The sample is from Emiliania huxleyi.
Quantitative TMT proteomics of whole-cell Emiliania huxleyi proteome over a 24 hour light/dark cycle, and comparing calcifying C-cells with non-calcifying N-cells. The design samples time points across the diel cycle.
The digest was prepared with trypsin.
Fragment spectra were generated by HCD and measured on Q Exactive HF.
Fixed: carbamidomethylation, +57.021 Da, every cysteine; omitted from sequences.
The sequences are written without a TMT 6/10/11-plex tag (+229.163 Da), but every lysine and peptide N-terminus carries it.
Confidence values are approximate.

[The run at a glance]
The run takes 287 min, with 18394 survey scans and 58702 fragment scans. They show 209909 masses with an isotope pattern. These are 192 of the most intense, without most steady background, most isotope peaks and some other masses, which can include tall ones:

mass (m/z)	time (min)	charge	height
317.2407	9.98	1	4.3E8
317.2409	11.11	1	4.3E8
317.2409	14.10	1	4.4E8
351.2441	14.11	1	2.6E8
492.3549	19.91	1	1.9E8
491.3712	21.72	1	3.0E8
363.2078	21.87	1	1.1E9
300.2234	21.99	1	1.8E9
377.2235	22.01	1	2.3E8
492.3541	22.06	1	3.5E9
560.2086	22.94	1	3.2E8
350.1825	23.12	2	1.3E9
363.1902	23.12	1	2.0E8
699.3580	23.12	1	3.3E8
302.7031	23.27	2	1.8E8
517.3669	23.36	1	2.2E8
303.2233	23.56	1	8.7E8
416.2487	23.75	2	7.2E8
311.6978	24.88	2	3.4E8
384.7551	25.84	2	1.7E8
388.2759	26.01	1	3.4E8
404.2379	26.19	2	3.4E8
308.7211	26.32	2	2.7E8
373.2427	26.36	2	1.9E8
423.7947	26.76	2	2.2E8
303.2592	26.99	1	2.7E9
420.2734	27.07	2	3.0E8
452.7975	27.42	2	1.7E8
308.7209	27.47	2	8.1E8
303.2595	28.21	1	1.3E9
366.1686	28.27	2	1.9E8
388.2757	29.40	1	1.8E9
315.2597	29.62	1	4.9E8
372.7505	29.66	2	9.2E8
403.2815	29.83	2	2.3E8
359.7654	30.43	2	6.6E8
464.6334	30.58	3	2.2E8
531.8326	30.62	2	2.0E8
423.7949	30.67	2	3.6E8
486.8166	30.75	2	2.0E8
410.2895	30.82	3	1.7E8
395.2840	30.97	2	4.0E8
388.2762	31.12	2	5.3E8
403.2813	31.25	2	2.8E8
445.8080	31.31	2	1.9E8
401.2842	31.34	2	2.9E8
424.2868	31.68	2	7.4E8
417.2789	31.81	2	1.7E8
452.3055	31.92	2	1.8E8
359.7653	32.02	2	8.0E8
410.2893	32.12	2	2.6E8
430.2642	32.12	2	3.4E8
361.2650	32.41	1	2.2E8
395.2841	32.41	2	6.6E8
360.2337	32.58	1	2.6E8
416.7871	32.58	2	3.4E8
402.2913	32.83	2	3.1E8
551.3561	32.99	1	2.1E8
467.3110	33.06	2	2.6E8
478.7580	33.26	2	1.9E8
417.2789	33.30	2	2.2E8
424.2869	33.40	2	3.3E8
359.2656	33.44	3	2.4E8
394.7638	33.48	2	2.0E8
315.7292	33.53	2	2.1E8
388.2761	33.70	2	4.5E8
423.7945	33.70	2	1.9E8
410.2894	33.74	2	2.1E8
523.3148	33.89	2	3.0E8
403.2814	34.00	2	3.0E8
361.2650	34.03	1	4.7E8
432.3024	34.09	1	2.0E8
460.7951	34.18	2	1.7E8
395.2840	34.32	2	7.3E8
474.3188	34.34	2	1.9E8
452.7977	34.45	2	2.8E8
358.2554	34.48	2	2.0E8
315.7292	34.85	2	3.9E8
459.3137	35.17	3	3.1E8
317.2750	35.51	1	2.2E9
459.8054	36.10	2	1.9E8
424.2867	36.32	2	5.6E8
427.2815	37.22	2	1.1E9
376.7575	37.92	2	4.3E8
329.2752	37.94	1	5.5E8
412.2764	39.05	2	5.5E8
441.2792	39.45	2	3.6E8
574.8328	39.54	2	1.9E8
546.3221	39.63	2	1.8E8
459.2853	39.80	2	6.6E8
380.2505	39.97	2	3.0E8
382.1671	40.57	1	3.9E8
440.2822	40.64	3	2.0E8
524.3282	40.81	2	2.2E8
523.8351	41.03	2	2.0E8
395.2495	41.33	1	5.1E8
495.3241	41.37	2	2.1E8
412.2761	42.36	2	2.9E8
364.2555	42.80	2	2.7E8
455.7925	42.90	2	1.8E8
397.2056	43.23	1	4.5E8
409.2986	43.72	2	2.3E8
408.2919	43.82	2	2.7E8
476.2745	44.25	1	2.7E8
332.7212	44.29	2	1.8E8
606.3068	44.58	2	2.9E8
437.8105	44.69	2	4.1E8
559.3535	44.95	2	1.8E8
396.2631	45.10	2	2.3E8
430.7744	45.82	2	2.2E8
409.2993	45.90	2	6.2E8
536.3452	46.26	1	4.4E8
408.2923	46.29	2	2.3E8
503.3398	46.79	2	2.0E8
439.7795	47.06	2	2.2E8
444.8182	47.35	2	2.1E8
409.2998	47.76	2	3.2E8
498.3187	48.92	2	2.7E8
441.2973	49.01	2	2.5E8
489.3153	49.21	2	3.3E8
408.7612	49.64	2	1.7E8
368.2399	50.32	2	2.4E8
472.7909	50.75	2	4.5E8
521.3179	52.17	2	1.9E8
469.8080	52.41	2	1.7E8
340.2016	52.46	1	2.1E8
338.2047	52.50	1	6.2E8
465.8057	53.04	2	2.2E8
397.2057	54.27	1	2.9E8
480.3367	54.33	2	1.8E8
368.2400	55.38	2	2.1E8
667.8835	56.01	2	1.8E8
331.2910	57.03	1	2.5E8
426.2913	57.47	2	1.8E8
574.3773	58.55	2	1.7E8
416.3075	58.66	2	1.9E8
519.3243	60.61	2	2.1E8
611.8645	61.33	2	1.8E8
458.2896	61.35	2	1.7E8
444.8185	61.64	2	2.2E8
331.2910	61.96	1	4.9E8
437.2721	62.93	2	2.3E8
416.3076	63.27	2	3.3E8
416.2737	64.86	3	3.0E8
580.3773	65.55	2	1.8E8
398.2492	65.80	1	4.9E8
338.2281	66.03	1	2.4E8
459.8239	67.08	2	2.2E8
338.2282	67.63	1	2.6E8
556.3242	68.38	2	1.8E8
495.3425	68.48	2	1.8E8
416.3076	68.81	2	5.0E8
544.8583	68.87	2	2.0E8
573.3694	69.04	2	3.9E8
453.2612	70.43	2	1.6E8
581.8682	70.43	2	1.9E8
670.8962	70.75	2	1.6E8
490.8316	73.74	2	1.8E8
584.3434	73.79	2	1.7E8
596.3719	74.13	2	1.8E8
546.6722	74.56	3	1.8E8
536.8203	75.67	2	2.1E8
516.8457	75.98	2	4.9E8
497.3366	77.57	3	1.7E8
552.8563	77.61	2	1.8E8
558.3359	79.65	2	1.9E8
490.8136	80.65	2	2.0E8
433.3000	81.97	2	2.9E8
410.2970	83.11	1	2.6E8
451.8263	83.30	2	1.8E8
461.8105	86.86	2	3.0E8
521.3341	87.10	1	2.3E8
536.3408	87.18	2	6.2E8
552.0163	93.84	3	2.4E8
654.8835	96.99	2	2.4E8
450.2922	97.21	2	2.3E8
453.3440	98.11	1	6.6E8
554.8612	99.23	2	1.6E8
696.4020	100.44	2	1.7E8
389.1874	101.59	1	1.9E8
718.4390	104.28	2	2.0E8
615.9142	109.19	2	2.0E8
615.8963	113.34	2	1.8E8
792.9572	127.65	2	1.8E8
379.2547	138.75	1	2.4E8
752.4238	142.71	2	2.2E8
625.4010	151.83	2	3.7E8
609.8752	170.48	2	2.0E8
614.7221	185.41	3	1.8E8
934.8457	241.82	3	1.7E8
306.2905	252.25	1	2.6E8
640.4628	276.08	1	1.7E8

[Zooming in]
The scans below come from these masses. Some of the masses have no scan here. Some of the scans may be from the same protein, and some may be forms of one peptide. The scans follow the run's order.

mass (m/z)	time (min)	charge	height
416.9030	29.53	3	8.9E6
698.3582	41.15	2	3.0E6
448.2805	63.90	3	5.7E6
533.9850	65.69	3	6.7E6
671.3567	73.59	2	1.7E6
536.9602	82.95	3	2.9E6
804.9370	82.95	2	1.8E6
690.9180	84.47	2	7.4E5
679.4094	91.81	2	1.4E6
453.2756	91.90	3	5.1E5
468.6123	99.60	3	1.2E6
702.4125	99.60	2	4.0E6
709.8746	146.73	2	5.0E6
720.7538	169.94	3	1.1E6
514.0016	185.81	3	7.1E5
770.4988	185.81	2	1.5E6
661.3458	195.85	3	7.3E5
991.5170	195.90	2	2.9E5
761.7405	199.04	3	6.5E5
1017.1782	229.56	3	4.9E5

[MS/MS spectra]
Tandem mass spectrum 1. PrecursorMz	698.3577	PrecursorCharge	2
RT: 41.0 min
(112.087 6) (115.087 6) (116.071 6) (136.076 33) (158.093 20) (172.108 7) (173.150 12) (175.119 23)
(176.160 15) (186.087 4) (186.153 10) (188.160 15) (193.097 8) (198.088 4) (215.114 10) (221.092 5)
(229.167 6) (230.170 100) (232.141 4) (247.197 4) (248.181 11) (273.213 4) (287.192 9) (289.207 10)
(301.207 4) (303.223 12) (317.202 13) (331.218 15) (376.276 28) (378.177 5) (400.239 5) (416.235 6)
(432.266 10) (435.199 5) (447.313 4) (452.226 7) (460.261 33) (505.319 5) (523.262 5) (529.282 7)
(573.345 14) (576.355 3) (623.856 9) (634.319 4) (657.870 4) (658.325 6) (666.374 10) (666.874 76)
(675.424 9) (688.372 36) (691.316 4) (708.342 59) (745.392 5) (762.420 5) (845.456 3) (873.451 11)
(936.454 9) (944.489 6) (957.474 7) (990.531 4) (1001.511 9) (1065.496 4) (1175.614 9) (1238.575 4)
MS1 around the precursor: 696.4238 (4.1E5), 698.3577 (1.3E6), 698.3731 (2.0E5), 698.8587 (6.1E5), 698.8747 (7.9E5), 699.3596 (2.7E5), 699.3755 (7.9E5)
Assignment: TELDGQAGYGR (99%)
Protein: GrpE protein homolog (EHUX00137_LOCUS27943, A0A7S3SWB1)
Identified fragments: imm. R-NH3 112.087; imm. Y 136.076; y1-NH3 158.093; y1 175.119; int. GQ 186.087; int. GY-CO 193.097; y2-NH3 215.114; int. GY 221.092; intact tag 230.170; y2 232.141; a1 303.223; b1 331.218; y3-NH3 378.177; a2 432.266; y4-NH3 435.199; y4 452.226; b2 460.261; y5 523.262; b3 573.345; b4 688.372; y7-NH3 691.316; y7 708.342; b5 745.392; a6 845.456; b6 873.451; y9 936.454; b7 944.489; b8 1001.511; y10 1065.496

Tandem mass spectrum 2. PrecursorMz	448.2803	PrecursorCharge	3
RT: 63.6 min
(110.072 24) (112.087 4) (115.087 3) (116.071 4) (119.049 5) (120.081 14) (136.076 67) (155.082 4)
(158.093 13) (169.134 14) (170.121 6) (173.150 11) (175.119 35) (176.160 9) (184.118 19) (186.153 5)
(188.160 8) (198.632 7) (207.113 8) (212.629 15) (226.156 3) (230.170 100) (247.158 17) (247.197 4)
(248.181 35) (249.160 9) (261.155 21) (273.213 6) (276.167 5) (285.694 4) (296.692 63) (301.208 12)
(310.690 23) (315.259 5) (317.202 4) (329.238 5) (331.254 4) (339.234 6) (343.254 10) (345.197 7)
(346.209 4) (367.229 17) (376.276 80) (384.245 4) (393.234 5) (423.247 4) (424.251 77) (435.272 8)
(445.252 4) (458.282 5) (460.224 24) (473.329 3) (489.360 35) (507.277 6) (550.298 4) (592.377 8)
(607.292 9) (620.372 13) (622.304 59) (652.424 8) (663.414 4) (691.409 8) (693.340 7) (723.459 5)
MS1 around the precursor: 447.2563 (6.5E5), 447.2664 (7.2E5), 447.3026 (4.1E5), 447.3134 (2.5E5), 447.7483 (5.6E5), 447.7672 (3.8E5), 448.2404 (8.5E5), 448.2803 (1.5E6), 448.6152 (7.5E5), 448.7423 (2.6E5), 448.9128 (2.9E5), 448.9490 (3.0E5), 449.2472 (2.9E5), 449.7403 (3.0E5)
Assignment: HGPVAYLK (99%)
Protein: H+/Ca2+ exchanger (CAX3, R1DJC7)
Identified fragments: imm. H 110.072; imm. Y 136.076; int. GP 155.082; b1++ 184.118; b2++ 212.629; intact tag 230.170; b3++ 261.155; b4++ 310.690; a1 339.234; b5++ 346.209; b1 367.229; y1 376.276; b2 424.251; y2 489.360; a4 592.377; b4 620.372; y3 652.424; a5 663.414; b5 691.409; y4 723.459

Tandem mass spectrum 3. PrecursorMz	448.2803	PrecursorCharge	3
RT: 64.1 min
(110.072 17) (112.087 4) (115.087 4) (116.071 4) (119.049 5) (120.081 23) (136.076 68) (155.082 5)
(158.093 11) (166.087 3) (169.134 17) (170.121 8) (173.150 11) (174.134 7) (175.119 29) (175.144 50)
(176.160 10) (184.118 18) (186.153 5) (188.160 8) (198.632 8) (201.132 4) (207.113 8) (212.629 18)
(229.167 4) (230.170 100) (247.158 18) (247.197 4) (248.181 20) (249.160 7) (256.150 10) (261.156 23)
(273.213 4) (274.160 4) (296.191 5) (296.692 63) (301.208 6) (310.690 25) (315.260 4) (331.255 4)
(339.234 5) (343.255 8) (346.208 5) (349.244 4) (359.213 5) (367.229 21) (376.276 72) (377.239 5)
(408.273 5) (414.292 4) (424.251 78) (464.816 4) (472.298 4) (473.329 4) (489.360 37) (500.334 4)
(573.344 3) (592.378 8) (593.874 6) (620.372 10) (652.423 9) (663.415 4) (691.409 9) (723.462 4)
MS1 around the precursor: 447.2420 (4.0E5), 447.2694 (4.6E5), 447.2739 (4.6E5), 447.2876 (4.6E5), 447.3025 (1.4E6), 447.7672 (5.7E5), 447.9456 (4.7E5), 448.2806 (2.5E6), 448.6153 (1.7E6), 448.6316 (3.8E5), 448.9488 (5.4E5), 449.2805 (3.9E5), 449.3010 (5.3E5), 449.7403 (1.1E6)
Same precursor as scan 2. Shared peaks include that scan's b4, b4++, b5, b5++, y1, y2, y3 and y4.
Assignment: HGPVAYLK (99%)
Protein: H+/Ca2+ exchanger (CAX3, R1DJC7)
Identified fragments: imm. H 110.072; imm. Y 136.076; int. GP 155.082; b1++ 184.118; b2++ 212.629; intact tag 230.170; b3++ 261.156; b4++ 310.690; a1 339.234; b5++ 346.208; b1 367.229; y1 376.276; b2 424.251; y2 489.360; a4 592.378; b4 620.372; y3 652.423; a5 663.415; b5 691.409; y4 723.462

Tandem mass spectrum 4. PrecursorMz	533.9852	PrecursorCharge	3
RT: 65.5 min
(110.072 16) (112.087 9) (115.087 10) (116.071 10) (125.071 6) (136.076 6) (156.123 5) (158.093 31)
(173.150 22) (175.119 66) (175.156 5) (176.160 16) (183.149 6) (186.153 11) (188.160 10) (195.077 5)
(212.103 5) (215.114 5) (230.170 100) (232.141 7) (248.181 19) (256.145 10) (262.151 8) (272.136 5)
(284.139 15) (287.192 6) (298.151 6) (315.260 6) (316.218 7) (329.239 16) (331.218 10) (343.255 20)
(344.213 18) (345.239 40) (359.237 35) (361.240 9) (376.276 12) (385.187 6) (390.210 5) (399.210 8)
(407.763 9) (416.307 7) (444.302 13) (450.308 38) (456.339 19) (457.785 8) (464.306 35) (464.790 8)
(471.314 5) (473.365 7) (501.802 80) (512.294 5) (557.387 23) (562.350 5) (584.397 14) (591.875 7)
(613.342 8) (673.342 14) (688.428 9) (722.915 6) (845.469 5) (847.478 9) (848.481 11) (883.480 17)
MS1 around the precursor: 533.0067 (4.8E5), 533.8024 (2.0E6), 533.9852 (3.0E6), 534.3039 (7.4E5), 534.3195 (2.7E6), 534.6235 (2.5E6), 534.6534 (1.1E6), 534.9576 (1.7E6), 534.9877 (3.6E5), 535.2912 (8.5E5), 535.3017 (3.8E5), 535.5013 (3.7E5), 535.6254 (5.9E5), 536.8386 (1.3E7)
Assignment: not identified

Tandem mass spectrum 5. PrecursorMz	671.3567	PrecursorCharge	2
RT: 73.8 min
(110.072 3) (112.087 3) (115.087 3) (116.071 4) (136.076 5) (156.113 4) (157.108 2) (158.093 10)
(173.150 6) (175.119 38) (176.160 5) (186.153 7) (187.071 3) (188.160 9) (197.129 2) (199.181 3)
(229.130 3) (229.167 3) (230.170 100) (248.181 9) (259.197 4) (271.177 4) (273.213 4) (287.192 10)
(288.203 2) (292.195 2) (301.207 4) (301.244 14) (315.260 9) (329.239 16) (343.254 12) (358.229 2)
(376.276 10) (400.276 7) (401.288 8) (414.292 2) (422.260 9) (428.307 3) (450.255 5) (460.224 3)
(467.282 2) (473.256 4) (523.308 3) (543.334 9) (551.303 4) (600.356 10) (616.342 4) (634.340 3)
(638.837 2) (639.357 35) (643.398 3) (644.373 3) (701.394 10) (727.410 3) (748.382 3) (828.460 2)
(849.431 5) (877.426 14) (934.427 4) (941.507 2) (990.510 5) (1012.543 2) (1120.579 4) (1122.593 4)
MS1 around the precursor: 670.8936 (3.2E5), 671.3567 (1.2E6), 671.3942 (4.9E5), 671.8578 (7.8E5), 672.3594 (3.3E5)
Assignment: GYTM(+15.99)GGELLR (95%)
Protein: GrpE protein homolog (EHUX00137_LOCUS27943, A0A7S3SWB1)
Identified fragments: imm. R-NH3 112.087; imm. Y 136.076; y1-H2O 157.108; y1-NH3 158.093; y1 175.119; intact tag 230.170; a1 259.197; y2-NH3 271.177; b1 287.192; y2 288.203; y3 401.288; a2 422.260; b2 450.255; a3 523.308; b3 551.303; b4-CH4SO 634.340; parent-CH4SO++ 639.357; y6 644.373; y7-CH4SO 727.410; b6-CH4SO 748.382; y8-CH4SO 828.460; b7-CH4SO 877.426; b8-CH4SO 990.510

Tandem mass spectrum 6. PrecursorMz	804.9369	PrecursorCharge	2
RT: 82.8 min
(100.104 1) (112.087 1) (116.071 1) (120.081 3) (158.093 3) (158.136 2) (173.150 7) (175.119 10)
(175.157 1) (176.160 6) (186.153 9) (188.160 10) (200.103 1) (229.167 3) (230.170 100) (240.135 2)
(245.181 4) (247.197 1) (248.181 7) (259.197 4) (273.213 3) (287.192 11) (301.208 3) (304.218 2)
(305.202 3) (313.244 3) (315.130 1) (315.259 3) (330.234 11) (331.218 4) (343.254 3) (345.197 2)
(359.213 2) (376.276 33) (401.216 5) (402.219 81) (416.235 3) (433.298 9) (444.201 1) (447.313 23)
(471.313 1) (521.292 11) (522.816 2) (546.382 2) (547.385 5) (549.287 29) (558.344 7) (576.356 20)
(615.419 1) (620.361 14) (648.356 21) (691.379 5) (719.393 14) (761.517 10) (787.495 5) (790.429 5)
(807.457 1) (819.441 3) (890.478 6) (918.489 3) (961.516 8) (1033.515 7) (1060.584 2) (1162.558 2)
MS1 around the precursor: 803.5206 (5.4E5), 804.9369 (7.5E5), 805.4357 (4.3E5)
Assignment: GDFVAAQDEAK (99%)
Protein: GrpE protein homolog (EHUX00137_LOCUS27943, A0A7S3SWB1)
Identified fragments: imm. F 120.081; int. AQ 200.103; intact tag 230.170; a1 259.197; b1 287.192; int. AQD 315.130; y1 376.276; y5-H2O++ 401.216; b2 402.219; y2 447.313; a3 521.292; b3 549.287; y3-H2O 558.344; y3 576.356; a4 620.361; b4 648.356; y4 691.379; b5 719.393; b6 790.429; y5 819.441; y6 890.478; b7 918.489; y7 961.516; b8 1033.515; y8 1060.584; b9 1162.558

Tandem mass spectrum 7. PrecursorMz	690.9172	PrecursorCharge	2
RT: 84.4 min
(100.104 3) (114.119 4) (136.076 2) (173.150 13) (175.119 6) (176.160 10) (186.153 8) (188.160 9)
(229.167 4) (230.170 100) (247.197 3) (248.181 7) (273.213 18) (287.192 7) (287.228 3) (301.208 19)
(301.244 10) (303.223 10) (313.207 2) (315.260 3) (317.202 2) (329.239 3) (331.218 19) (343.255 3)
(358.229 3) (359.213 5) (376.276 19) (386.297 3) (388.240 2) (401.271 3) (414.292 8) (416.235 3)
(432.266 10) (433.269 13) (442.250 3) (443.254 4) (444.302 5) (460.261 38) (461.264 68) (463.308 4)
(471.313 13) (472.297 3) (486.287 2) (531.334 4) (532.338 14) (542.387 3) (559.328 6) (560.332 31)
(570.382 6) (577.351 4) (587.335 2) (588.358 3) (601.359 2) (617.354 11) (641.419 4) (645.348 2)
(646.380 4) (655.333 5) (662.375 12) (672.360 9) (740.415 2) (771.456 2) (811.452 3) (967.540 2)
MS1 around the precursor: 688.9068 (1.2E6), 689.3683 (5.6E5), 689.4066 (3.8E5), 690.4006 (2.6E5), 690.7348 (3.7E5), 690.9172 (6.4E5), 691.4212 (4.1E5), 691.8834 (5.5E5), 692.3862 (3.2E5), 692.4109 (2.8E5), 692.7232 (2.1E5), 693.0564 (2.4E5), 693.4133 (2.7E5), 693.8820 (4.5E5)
Assignment: ALGVAYNSK (99%)
Protein: Peroxiredoxin (EMIHUDRAFT_432312, R1E9P5)
Identified fragments: imm. Y 136.076; intact tag 230.170; a1 273.213; b1 301.208; y1 376.276; a2 386.297; b2 414.292; y2 463.308; b3 471.313; a4 542.387; b4 570.382; y3 577.351; b5 641.419; y4 740.415; y5 811.452; y7 967.540

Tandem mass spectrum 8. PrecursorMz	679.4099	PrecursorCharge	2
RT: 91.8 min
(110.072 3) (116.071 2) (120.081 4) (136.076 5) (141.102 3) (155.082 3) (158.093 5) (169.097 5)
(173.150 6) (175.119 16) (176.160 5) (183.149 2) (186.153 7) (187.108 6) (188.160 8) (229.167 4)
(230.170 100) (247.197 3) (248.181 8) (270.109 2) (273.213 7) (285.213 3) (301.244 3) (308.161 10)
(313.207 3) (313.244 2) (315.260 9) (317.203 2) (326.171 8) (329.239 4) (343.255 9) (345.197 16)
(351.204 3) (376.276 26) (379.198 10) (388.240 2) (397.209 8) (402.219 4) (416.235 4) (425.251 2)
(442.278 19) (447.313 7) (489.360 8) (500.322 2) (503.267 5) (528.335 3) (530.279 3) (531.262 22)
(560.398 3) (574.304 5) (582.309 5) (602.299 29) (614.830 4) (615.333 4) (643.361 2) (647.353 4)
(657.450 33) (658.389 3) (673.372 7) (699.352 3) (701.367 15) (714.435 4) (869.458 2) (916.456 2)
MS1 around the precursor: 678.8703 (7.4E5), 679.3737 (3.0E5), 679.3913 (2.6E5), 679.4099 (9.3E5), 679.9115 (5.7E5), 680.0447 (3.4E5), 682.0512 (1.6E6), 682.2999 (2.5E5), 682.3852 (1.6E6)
Assignment: DGEAVPALK (99%)
Protein: peptide-methionine (S)-S-oxide reductase (EHUX00137_LOCUS12880, A0A7S3W8V7)
Identified fragments: intact tag 230.170; a1 317.203; b1 345.197; y1 376.276; int. EAVP 397.209; b2 402.219; y2 489.360; a3 503.267; b3 531.262; y3 560.398; a4 574.304; b4 602.299; y4 657.450; a5 673.372; b5 701.367; b7 869.458

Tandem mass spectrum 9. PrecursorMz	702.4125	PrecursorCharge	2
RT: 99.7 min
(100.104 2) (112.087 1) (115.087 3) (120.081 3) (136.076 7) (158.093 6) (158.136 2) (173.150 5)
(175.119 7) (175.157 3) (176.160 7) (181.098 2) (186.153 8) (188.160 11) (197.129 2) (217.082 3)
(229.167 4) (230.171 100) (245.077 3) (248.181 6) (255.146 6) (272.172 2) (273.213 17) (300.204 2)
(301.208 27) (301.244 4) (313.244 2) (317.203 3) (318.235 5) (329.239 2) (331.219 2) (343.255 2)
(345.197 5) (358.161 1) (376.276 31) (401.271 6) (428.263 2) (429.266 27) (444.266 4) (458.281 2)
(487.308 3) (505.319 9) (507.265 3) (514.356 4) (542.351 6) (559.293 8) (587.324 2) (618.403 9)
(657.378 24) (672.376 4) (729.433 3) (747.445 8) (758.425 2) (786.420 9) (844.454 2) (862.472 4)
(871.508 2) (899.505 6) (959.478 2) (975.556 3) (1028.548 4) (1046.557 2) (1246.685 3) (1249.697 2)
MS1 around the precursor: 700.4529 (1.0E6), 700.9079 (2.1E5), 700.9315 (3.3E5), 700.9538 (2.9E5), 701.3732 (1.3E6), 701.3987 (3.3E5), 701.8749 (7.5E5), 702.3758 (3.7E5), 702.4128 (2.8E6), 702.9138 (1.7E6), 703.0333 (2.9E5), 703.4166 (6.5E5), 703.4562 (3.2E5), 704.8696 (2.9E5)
Assignment: AQIDELEK (99%)
Protein: GrpE protein homolog (EHUX00137_LOCUS27943, A0A7S3SWB1)
Identified fragments: int. DE-CO 217.082; intact tag 230.171; int. DE 245.077; a1 273.213; b1 301.208; int. IDE 358.161; y1 376.276; a2 401.271; b2 429.266; y2-H2O 487.308; y2 505.319; a3 514.356; b3 542.351; y3 618.403; b4 657.378; y4-H2O 729.433; y4 747.445; a5 758.425; b5 786.420; y5-H2O 844.454; y5 862.472; a6 871.508; b6 899.505; y6 975.556; b7 1028.548

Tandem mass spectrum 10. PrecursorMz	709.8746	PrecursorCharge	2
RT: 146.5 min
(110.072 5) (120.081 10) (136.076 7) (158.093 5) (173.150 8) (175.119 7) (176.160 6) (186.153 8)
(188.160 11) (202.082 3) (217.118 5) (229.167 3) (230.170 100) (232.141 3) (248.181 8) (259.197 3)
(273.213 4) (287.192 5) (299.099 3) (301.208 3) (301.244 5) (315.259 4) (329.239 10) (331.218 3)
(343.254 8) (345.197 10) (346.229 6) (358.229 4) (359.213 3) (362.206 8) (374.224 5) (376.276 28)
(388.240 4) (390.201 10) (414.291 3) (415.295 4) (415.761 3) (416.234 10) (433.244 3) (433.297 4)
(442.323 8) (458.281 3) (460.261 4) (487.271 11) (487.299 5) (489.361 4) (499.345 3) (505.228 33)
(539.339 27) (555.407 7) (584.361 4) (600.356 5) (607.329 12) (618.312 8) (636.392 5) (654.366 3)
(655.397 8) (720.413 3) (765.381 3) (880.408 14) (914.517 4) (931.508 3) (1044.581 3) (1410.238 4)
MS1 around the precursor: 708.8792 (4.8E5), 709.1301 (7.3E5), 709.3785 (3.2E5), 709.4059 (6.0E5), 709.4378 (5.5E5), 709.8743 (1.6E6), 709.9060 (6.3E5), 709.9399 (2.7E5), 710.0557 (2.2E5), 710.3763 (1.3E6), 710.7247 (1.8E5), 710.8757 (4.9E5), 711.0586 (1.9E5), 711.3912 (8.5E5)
Assignment: CDLFDYK (99%)
Protein: Cytochrome c oxidase subunit VIa (EMIHUDRAFT_211632, R1DG77)
Identified fragments: imm. F 120.081; imm. Y 136.076; intact tag 230.170; a1 362.206; y1 376.276; b1 390.201; b2 505.228; y2 539.339; b3 618.312; y3 654.366; b4 765.381; b5 880.408; y5 914.517

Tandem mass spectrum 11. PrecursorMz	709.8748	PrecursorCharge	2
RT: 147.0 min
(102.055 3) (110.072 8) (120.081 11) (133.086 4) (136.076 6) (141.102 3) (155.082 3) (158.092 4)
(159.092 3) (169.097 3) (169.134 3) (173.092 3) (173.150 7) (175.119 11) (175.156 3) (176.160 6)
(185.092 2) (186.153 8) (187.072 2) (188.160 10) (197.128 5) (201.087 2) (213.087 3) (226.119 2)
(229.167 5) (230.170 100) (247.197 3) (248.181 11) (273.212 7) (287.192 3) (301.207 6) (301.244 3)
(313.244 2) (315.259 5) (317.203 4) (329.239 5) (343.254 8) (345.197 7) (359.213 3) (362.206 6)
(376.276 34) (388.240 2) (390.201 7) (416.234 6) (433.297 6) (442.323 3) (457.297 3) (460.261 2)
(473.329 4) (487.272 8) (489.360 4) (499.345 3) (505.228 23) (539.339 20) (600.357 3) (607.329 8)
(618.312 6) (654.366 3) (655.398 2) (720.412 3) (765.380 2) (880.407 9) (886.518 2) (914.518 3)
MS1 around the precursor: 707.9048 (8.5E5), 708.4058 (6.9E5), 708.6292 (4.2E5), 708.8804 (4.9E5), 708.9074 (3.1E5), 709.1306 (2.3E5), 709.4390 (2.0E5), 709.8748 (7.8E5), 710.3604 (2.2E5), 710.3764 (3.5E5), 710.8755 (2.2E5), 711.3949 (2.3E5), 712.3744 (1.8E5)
Same precursor as scan 10. Shared peaks include that scan's b2, b3, b4, b5, y1, y2, y3 and y5.
Assignment: CDLFDYK (99%)
Protein: Cytochrome c oxidase subunit VIa (EMIHUDRAFT_211632, R1DG77)
Identified fragments: imm. F 120.081; imm. Y 136.076; intact tag 230.170; a1 362.206; y1 376.276; b1 390.201; b2 505.228; y2 539.339; b3 618.312; y3 654.366; b4 765.380; b5 880.407; y5 914.518

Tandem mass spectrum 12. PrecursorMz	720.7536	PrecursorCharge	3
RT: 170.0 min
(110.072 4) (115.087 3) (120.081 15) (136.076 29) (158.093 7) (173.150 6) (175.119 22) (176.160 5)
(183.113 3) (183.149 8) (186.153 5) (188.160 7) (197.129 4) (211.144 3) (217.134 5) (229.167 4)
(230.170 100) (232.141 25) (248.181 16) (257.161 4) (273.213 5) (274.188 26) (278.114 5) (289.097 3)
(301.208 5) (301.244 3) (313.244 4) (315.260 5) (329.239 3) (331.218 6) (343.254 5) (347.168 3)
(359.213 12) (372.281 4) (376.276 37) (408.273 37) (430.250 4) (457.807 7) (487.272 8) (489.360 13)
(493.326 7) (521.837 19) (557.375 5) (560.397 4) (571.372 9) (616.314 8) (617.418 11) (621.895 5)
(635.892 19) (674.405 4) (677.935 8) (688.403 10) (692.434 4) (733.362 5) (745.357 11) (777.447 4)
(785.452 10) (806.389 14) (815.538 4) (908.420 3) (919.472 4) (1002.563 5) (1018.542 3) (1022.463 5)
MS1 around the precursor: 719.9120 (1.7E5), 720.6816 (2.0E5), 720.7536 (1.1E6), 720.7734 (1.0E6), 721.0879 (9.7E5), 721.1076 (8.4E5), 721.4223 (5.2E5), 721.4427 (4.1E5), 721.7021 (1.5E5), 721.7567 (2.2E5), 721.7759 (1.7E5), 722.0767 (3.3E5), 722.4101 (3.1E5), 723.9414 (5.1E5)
Assignment: EQFGDLVKPIATEVR (99%)
Protein: peptide-methionine (S)-S-oxide reductase (EHUX00137_LOCUS12880, A0A7S3W8V7)
Identified fragments: imm. F 120.081; y1-NH3 158.093; y1 175.119; intact tag 230.170; y2-NH3 257.161; y2 274.188; a1 331.218; b1 359.213; b2 487.272; y10++ 677.935; y6 688.403; y7 785.452; b5 806.389; b6 919.472; b7 1018.542
Probable second peptide in the scan: IKDVAGVELCGALK, 3+, precursor 720.77. Ions: y1 376.276; y2 489.360; y3 560.397; y4 617.418; y5 777.447; b3 815.538

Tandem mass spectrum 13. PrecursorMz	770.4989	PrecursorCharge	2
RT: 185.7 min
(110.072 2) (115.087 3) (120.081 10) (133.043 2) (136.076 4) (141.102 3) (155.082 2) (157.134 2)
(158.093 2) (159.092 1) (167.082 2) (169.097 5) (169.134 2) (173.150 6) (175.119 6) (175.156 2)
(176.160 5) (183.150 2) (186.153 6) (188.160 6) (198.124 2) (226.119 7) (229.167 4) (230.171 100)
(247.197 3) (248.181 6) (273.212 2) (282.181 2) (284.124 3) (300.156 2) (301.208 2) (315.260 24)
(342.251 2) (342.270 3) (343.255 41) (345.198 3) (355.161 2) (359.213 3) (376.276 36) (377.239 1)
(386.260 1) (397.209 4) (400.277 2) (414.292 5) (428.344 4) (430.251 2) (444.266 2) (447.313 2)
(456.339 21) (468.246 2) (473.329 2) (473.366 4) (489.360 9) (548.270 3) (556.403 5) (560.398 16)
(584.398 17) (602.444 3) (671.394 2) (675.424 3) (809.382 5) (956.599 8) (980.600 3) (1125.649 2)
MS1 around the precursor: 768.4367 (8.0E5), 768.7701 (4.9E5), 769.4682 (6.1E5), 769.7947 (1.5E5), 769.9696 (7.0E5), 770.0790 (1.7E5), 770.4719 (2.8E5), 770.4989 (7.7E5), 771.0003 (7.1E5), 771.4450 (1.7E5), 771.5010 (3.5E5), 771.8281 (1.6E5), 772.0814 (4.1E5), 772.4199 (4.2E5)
Assignment: LLQPAIDAIK (99%)
Protein: peptide-methionine (S)-S-oxide reductase (EHUX00137_LOCUS12880, A0A7S3W8V7)
Identified fragments: int. PA-CO 141.102; int. PA 169.097; int. QP-CO 198.124; int. QP 226.119; intact tag 230.171; int. PAI 282.181; int. AID 300.156; a1 315.260; b1 343.255; y1 376.276; int. PAID 397.209; a2 428.344; b2 456.339; int. PAIDA 468.246; y2 489.360; a3 556.403; y3 560.398; b3 584.398; y4 675.424; y7 956.599; b7 980.600

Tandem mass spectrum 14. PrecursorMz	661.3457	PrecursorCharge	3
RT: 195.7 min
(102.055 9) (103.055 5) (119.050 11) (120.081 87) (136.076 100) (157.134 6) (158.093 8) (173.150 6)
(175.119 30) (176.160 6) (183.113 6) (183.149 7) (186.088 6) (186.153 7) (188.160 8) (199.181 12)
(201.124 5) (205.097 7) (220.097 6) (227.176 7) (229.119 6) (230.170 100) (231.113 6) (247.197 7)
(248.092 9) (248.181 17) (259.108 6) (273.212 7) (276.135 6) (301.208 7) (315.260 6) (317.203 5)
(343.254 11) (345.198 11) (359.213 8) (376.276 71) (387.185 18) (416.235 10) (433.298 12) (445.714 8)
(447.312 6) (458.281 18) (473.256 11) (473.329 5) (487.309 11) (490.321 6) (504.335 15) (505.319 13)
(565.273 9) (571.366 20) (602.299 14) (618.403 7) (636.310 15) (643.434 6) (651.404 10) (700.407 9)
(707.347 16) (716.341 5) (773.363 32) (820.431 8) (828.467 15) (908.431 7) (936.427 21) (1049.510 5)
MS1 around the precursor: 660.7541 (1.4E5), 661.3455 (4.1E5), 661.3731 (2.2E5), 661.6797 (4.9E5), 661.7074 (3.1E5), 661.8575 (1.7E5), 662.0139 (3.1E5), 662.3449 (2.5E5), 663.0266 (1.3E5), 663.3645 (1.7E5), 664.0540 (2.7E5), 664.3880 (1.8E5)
Assignment: DAGENGYLLLAANFER (99%)
Protein: GrpE protein homolog (EHUX00137_LOCUS27943, A0A7S3SWB1)
Identified fragments: imm. E 102.055; imm. F 120.081; imm. Y 136.076; y1-NH3 158.093; y1 175.119; int. AN 186.088; int. LL-CO 199.181; int. LL 227.176; intact tag 230.170; a1 317.203; b1 345.198; b2 416.235; b3 473.256; y4 565.273; b4 602.299; y5 636.310; y6 707.347; b5 716.341; b6 773.363; y7 820.431; a7 908.431; b7 936.427; b8 1049.510

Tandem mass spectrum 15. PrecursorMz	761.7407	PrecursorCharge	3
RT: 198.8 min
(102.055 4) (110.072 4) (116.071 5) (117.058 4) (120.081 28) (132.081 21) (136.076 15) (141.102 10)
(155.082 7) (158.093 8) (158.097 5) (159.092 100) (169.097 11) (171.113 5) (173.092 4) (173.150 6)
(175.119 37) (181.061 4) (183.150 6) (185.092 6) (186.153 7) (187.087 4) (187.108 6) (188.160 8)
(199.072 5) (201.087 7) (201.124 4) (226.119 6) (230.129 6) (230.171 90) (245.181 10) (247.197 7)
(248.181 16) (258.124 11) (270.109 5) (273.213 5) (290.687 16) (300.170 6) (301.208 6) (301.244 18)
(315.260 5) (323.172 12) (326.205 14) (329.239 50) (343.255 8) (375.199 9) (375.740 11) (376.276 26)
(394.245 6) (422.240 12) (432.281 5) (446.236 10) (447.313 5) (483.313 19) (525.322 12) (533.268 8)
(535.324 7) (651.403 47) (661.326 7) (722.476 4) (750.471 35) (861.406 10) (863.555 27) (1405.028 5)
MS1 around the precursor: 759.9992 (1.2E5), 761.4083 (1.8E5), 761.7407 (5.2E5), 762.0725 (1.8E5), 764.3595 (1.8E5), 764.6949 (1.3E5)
Assignment: VPGPAVIWASDVAEQSAAER selected as M+1 (99%)
Protein: peptide-methionine (S)-S-oxide reductase (EHUX00137_LOCUS12880, A0A7S3W8V7)
Identified fragments: imm. E 102.055; int. PA-CO 141.102; int. PG 155.082; y1-NH3 158.093; imm. W 159.092; int. PA 169.097; int. AV 171.113; int. AE-CO 173.092; y1 175.119; int. AE 201.087; int. GPA 226.119; int. WA-CO 230.129; intact tag 230.171; int. WA 258.124; int. IW 300.170; a1 301.244; int. PGPA 323.172; b1 329.239; y3 375.199; int. PGPAV 422.240; y4 446.236; b3 483.313; y5 533.268; int. PGPAVI 535.324; b5 651.403; y6 661.326; a6 722.476; b6 750.471; y8 861.406; b7 863.555

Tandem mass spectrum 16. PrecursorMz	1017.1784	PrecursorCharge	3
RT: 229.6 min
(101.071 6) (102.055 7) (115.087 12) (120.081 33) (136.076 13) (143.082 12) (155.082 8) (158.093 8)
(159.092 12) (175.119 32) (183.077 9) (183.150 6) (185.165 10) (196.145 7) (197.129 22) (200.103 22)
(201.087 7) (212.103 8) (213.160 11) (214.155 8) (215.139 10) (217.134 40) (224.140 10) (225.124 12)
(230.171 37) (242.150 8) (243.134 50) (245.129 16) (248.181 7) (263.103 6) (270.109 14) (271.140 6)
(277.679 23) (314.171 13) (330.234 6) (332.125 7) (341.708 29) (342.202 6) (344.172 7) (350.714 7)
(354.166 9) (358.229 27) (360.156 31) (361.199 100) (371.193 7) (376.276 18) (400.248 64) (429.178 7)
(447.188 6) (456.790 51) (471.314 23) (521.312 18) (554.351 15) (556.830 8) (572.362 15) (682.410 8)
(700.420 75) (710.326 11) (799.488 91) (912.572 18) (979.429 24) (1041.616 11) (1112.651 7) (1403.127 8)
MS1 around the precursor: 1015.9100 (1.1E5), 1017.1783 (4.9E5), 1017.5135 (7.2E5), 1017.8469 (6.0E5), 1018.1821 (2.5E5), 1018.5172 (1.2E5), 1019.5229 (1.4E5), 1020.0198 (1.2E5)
Assignment: QLTQVLEAAQLEPFDSAPGDAYDWR (99%)
Protein: GrpE protein homolog (EHUX00137_LOCUS27943, A0A7S3SWB1)
Identified fragments: imm. Q 101.071; imm. E 102.055; int. AA-CO 115.087; imm. F 120.081; imm. Y 136.076; int. AA 143.082; int. PG 155.082; y1-NH3 158.093; imm. W 159.092; y1 175.119; int. EA-H2O 183.077; int. VL-CO 185.165; int. LT-H2O 197.129; int. AQ 200.103; int. EA 201.087; int. VL 213.160; int. QL-CO 214.155; int. LT 215.139; int. PF-CO 217.134; int. LE-H2O 225.124; intact tag 230.171; int. QL 242.150; int. LE 243.134; int. PF 245.129; int. FD 263.103; int. PGD 270.109; int. AAQ 271.140; int. LEA 314.171; a1 330.234; int. VLE 342.202; y2-NH3 344.172; b1 358.229; int. PFD 360.156; y2 361.199; int. QLE 371.193; int. PFDS 447.188; b2 471.314; b3-H2O 554.351; b3 572.362; b4-H2O 682.410; b4 700.420; y5 710.326; b5 799.488; b6 912.572; y8 979.429; b7 1041.616; b8 1112.651

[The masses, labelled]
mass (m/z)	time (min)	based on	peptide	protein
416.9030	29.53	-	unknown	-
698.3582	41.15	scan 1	TELDGQAGYGR	GrpE protein homolog (A0A7S3SWB1)
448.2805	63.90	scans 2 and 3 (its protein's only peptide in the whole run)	HGPVAYLK	CAX3 (rests on one peptide)
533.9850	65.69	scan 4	unknown	-
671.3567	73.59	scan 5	GYTM(+15.99)GGELLR	GrpE protein homolog (A0A7S3SWB1)
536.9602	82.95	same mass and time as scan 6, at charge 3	GDFVAAQDEAK	GrpE protein homolog (A0A7S3SWB1)
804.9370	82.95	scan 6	GDFVAAQDEAK	GrpE protein homolog (A0A7S3SWB1)
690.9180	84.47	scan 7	ALGVAYNSK	Peroxiredoxin (R1E9P5)
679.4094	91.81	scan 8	DGEAVPALK	peptide-methionine (S)-S-oxide reductase (A0A7S3W8V7)
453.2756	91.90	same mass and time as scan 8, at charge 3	DGEAVPALK	peptide-methionine (S)-S-oxide reductase (A0A7S3W8V7)
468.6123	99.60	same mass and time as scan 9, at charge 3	AQIDELEK	GrpE protein homolog (A0A7S3SWB1)
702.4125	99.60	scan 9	AQIDELEK	GrpE protein homolog (A0A7S3SWB1)
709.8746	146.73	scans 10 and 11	CDLFDYK	Cytochrome c oxidase subunit VIa (R1DG77)
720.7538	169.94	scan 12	EQFGDLVKPIATEVR	peptide-methionine (S)-S-oxide reductase (A0A7S3W8V7)
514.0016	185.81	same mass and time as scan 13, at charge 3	LLQPAIDAIK	peptide-methionine (S)-S-oxide reductase (A0A7S3W8V7)
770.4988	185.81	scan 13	LLQPAIDAIK	peptide-methionine (S)-S-oxide reductase (A0A7S3W8V7)
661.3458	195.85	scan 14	DAGENGYLLLAANFER	GrpE protein homolog (A0A7S3SWB1)
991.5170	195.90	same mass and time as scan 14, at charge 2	DAGENGYLLLAANFER	GrpE protein homolog (A0A7S3SWB1)
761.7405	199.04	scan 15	VPGPAVIWASDVAEQSAAER selected as M+1	peptide-methionine (S)-S-oxide reductase (A0A7S3W8V7)
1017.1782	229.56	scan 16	QLTQVLEAAQLEPFDSAPGDAYDWR	GrpE protein homolog (A0A7S3SWB1)

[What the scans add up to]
- Scans 1, 5, 6, 9, 14 and 16: 6 peptides of GrpE protein homolog (EHUX00137_LOCUS27943, A0A7S3SWB1). These scans cover residues 102-109, 116-142, 149-159, 200-224 and 249-258 of its 314 residues.
- Scans 8, 12, 13 and 15: 4 peptides of peptide-methionine (S)-S-oxide reductase (EHUX00137_LOCUS12880, A0A7S3W8V7). These scans cover residues 72-81, 96-104, 144-163 and 179-193 of its 278 residues.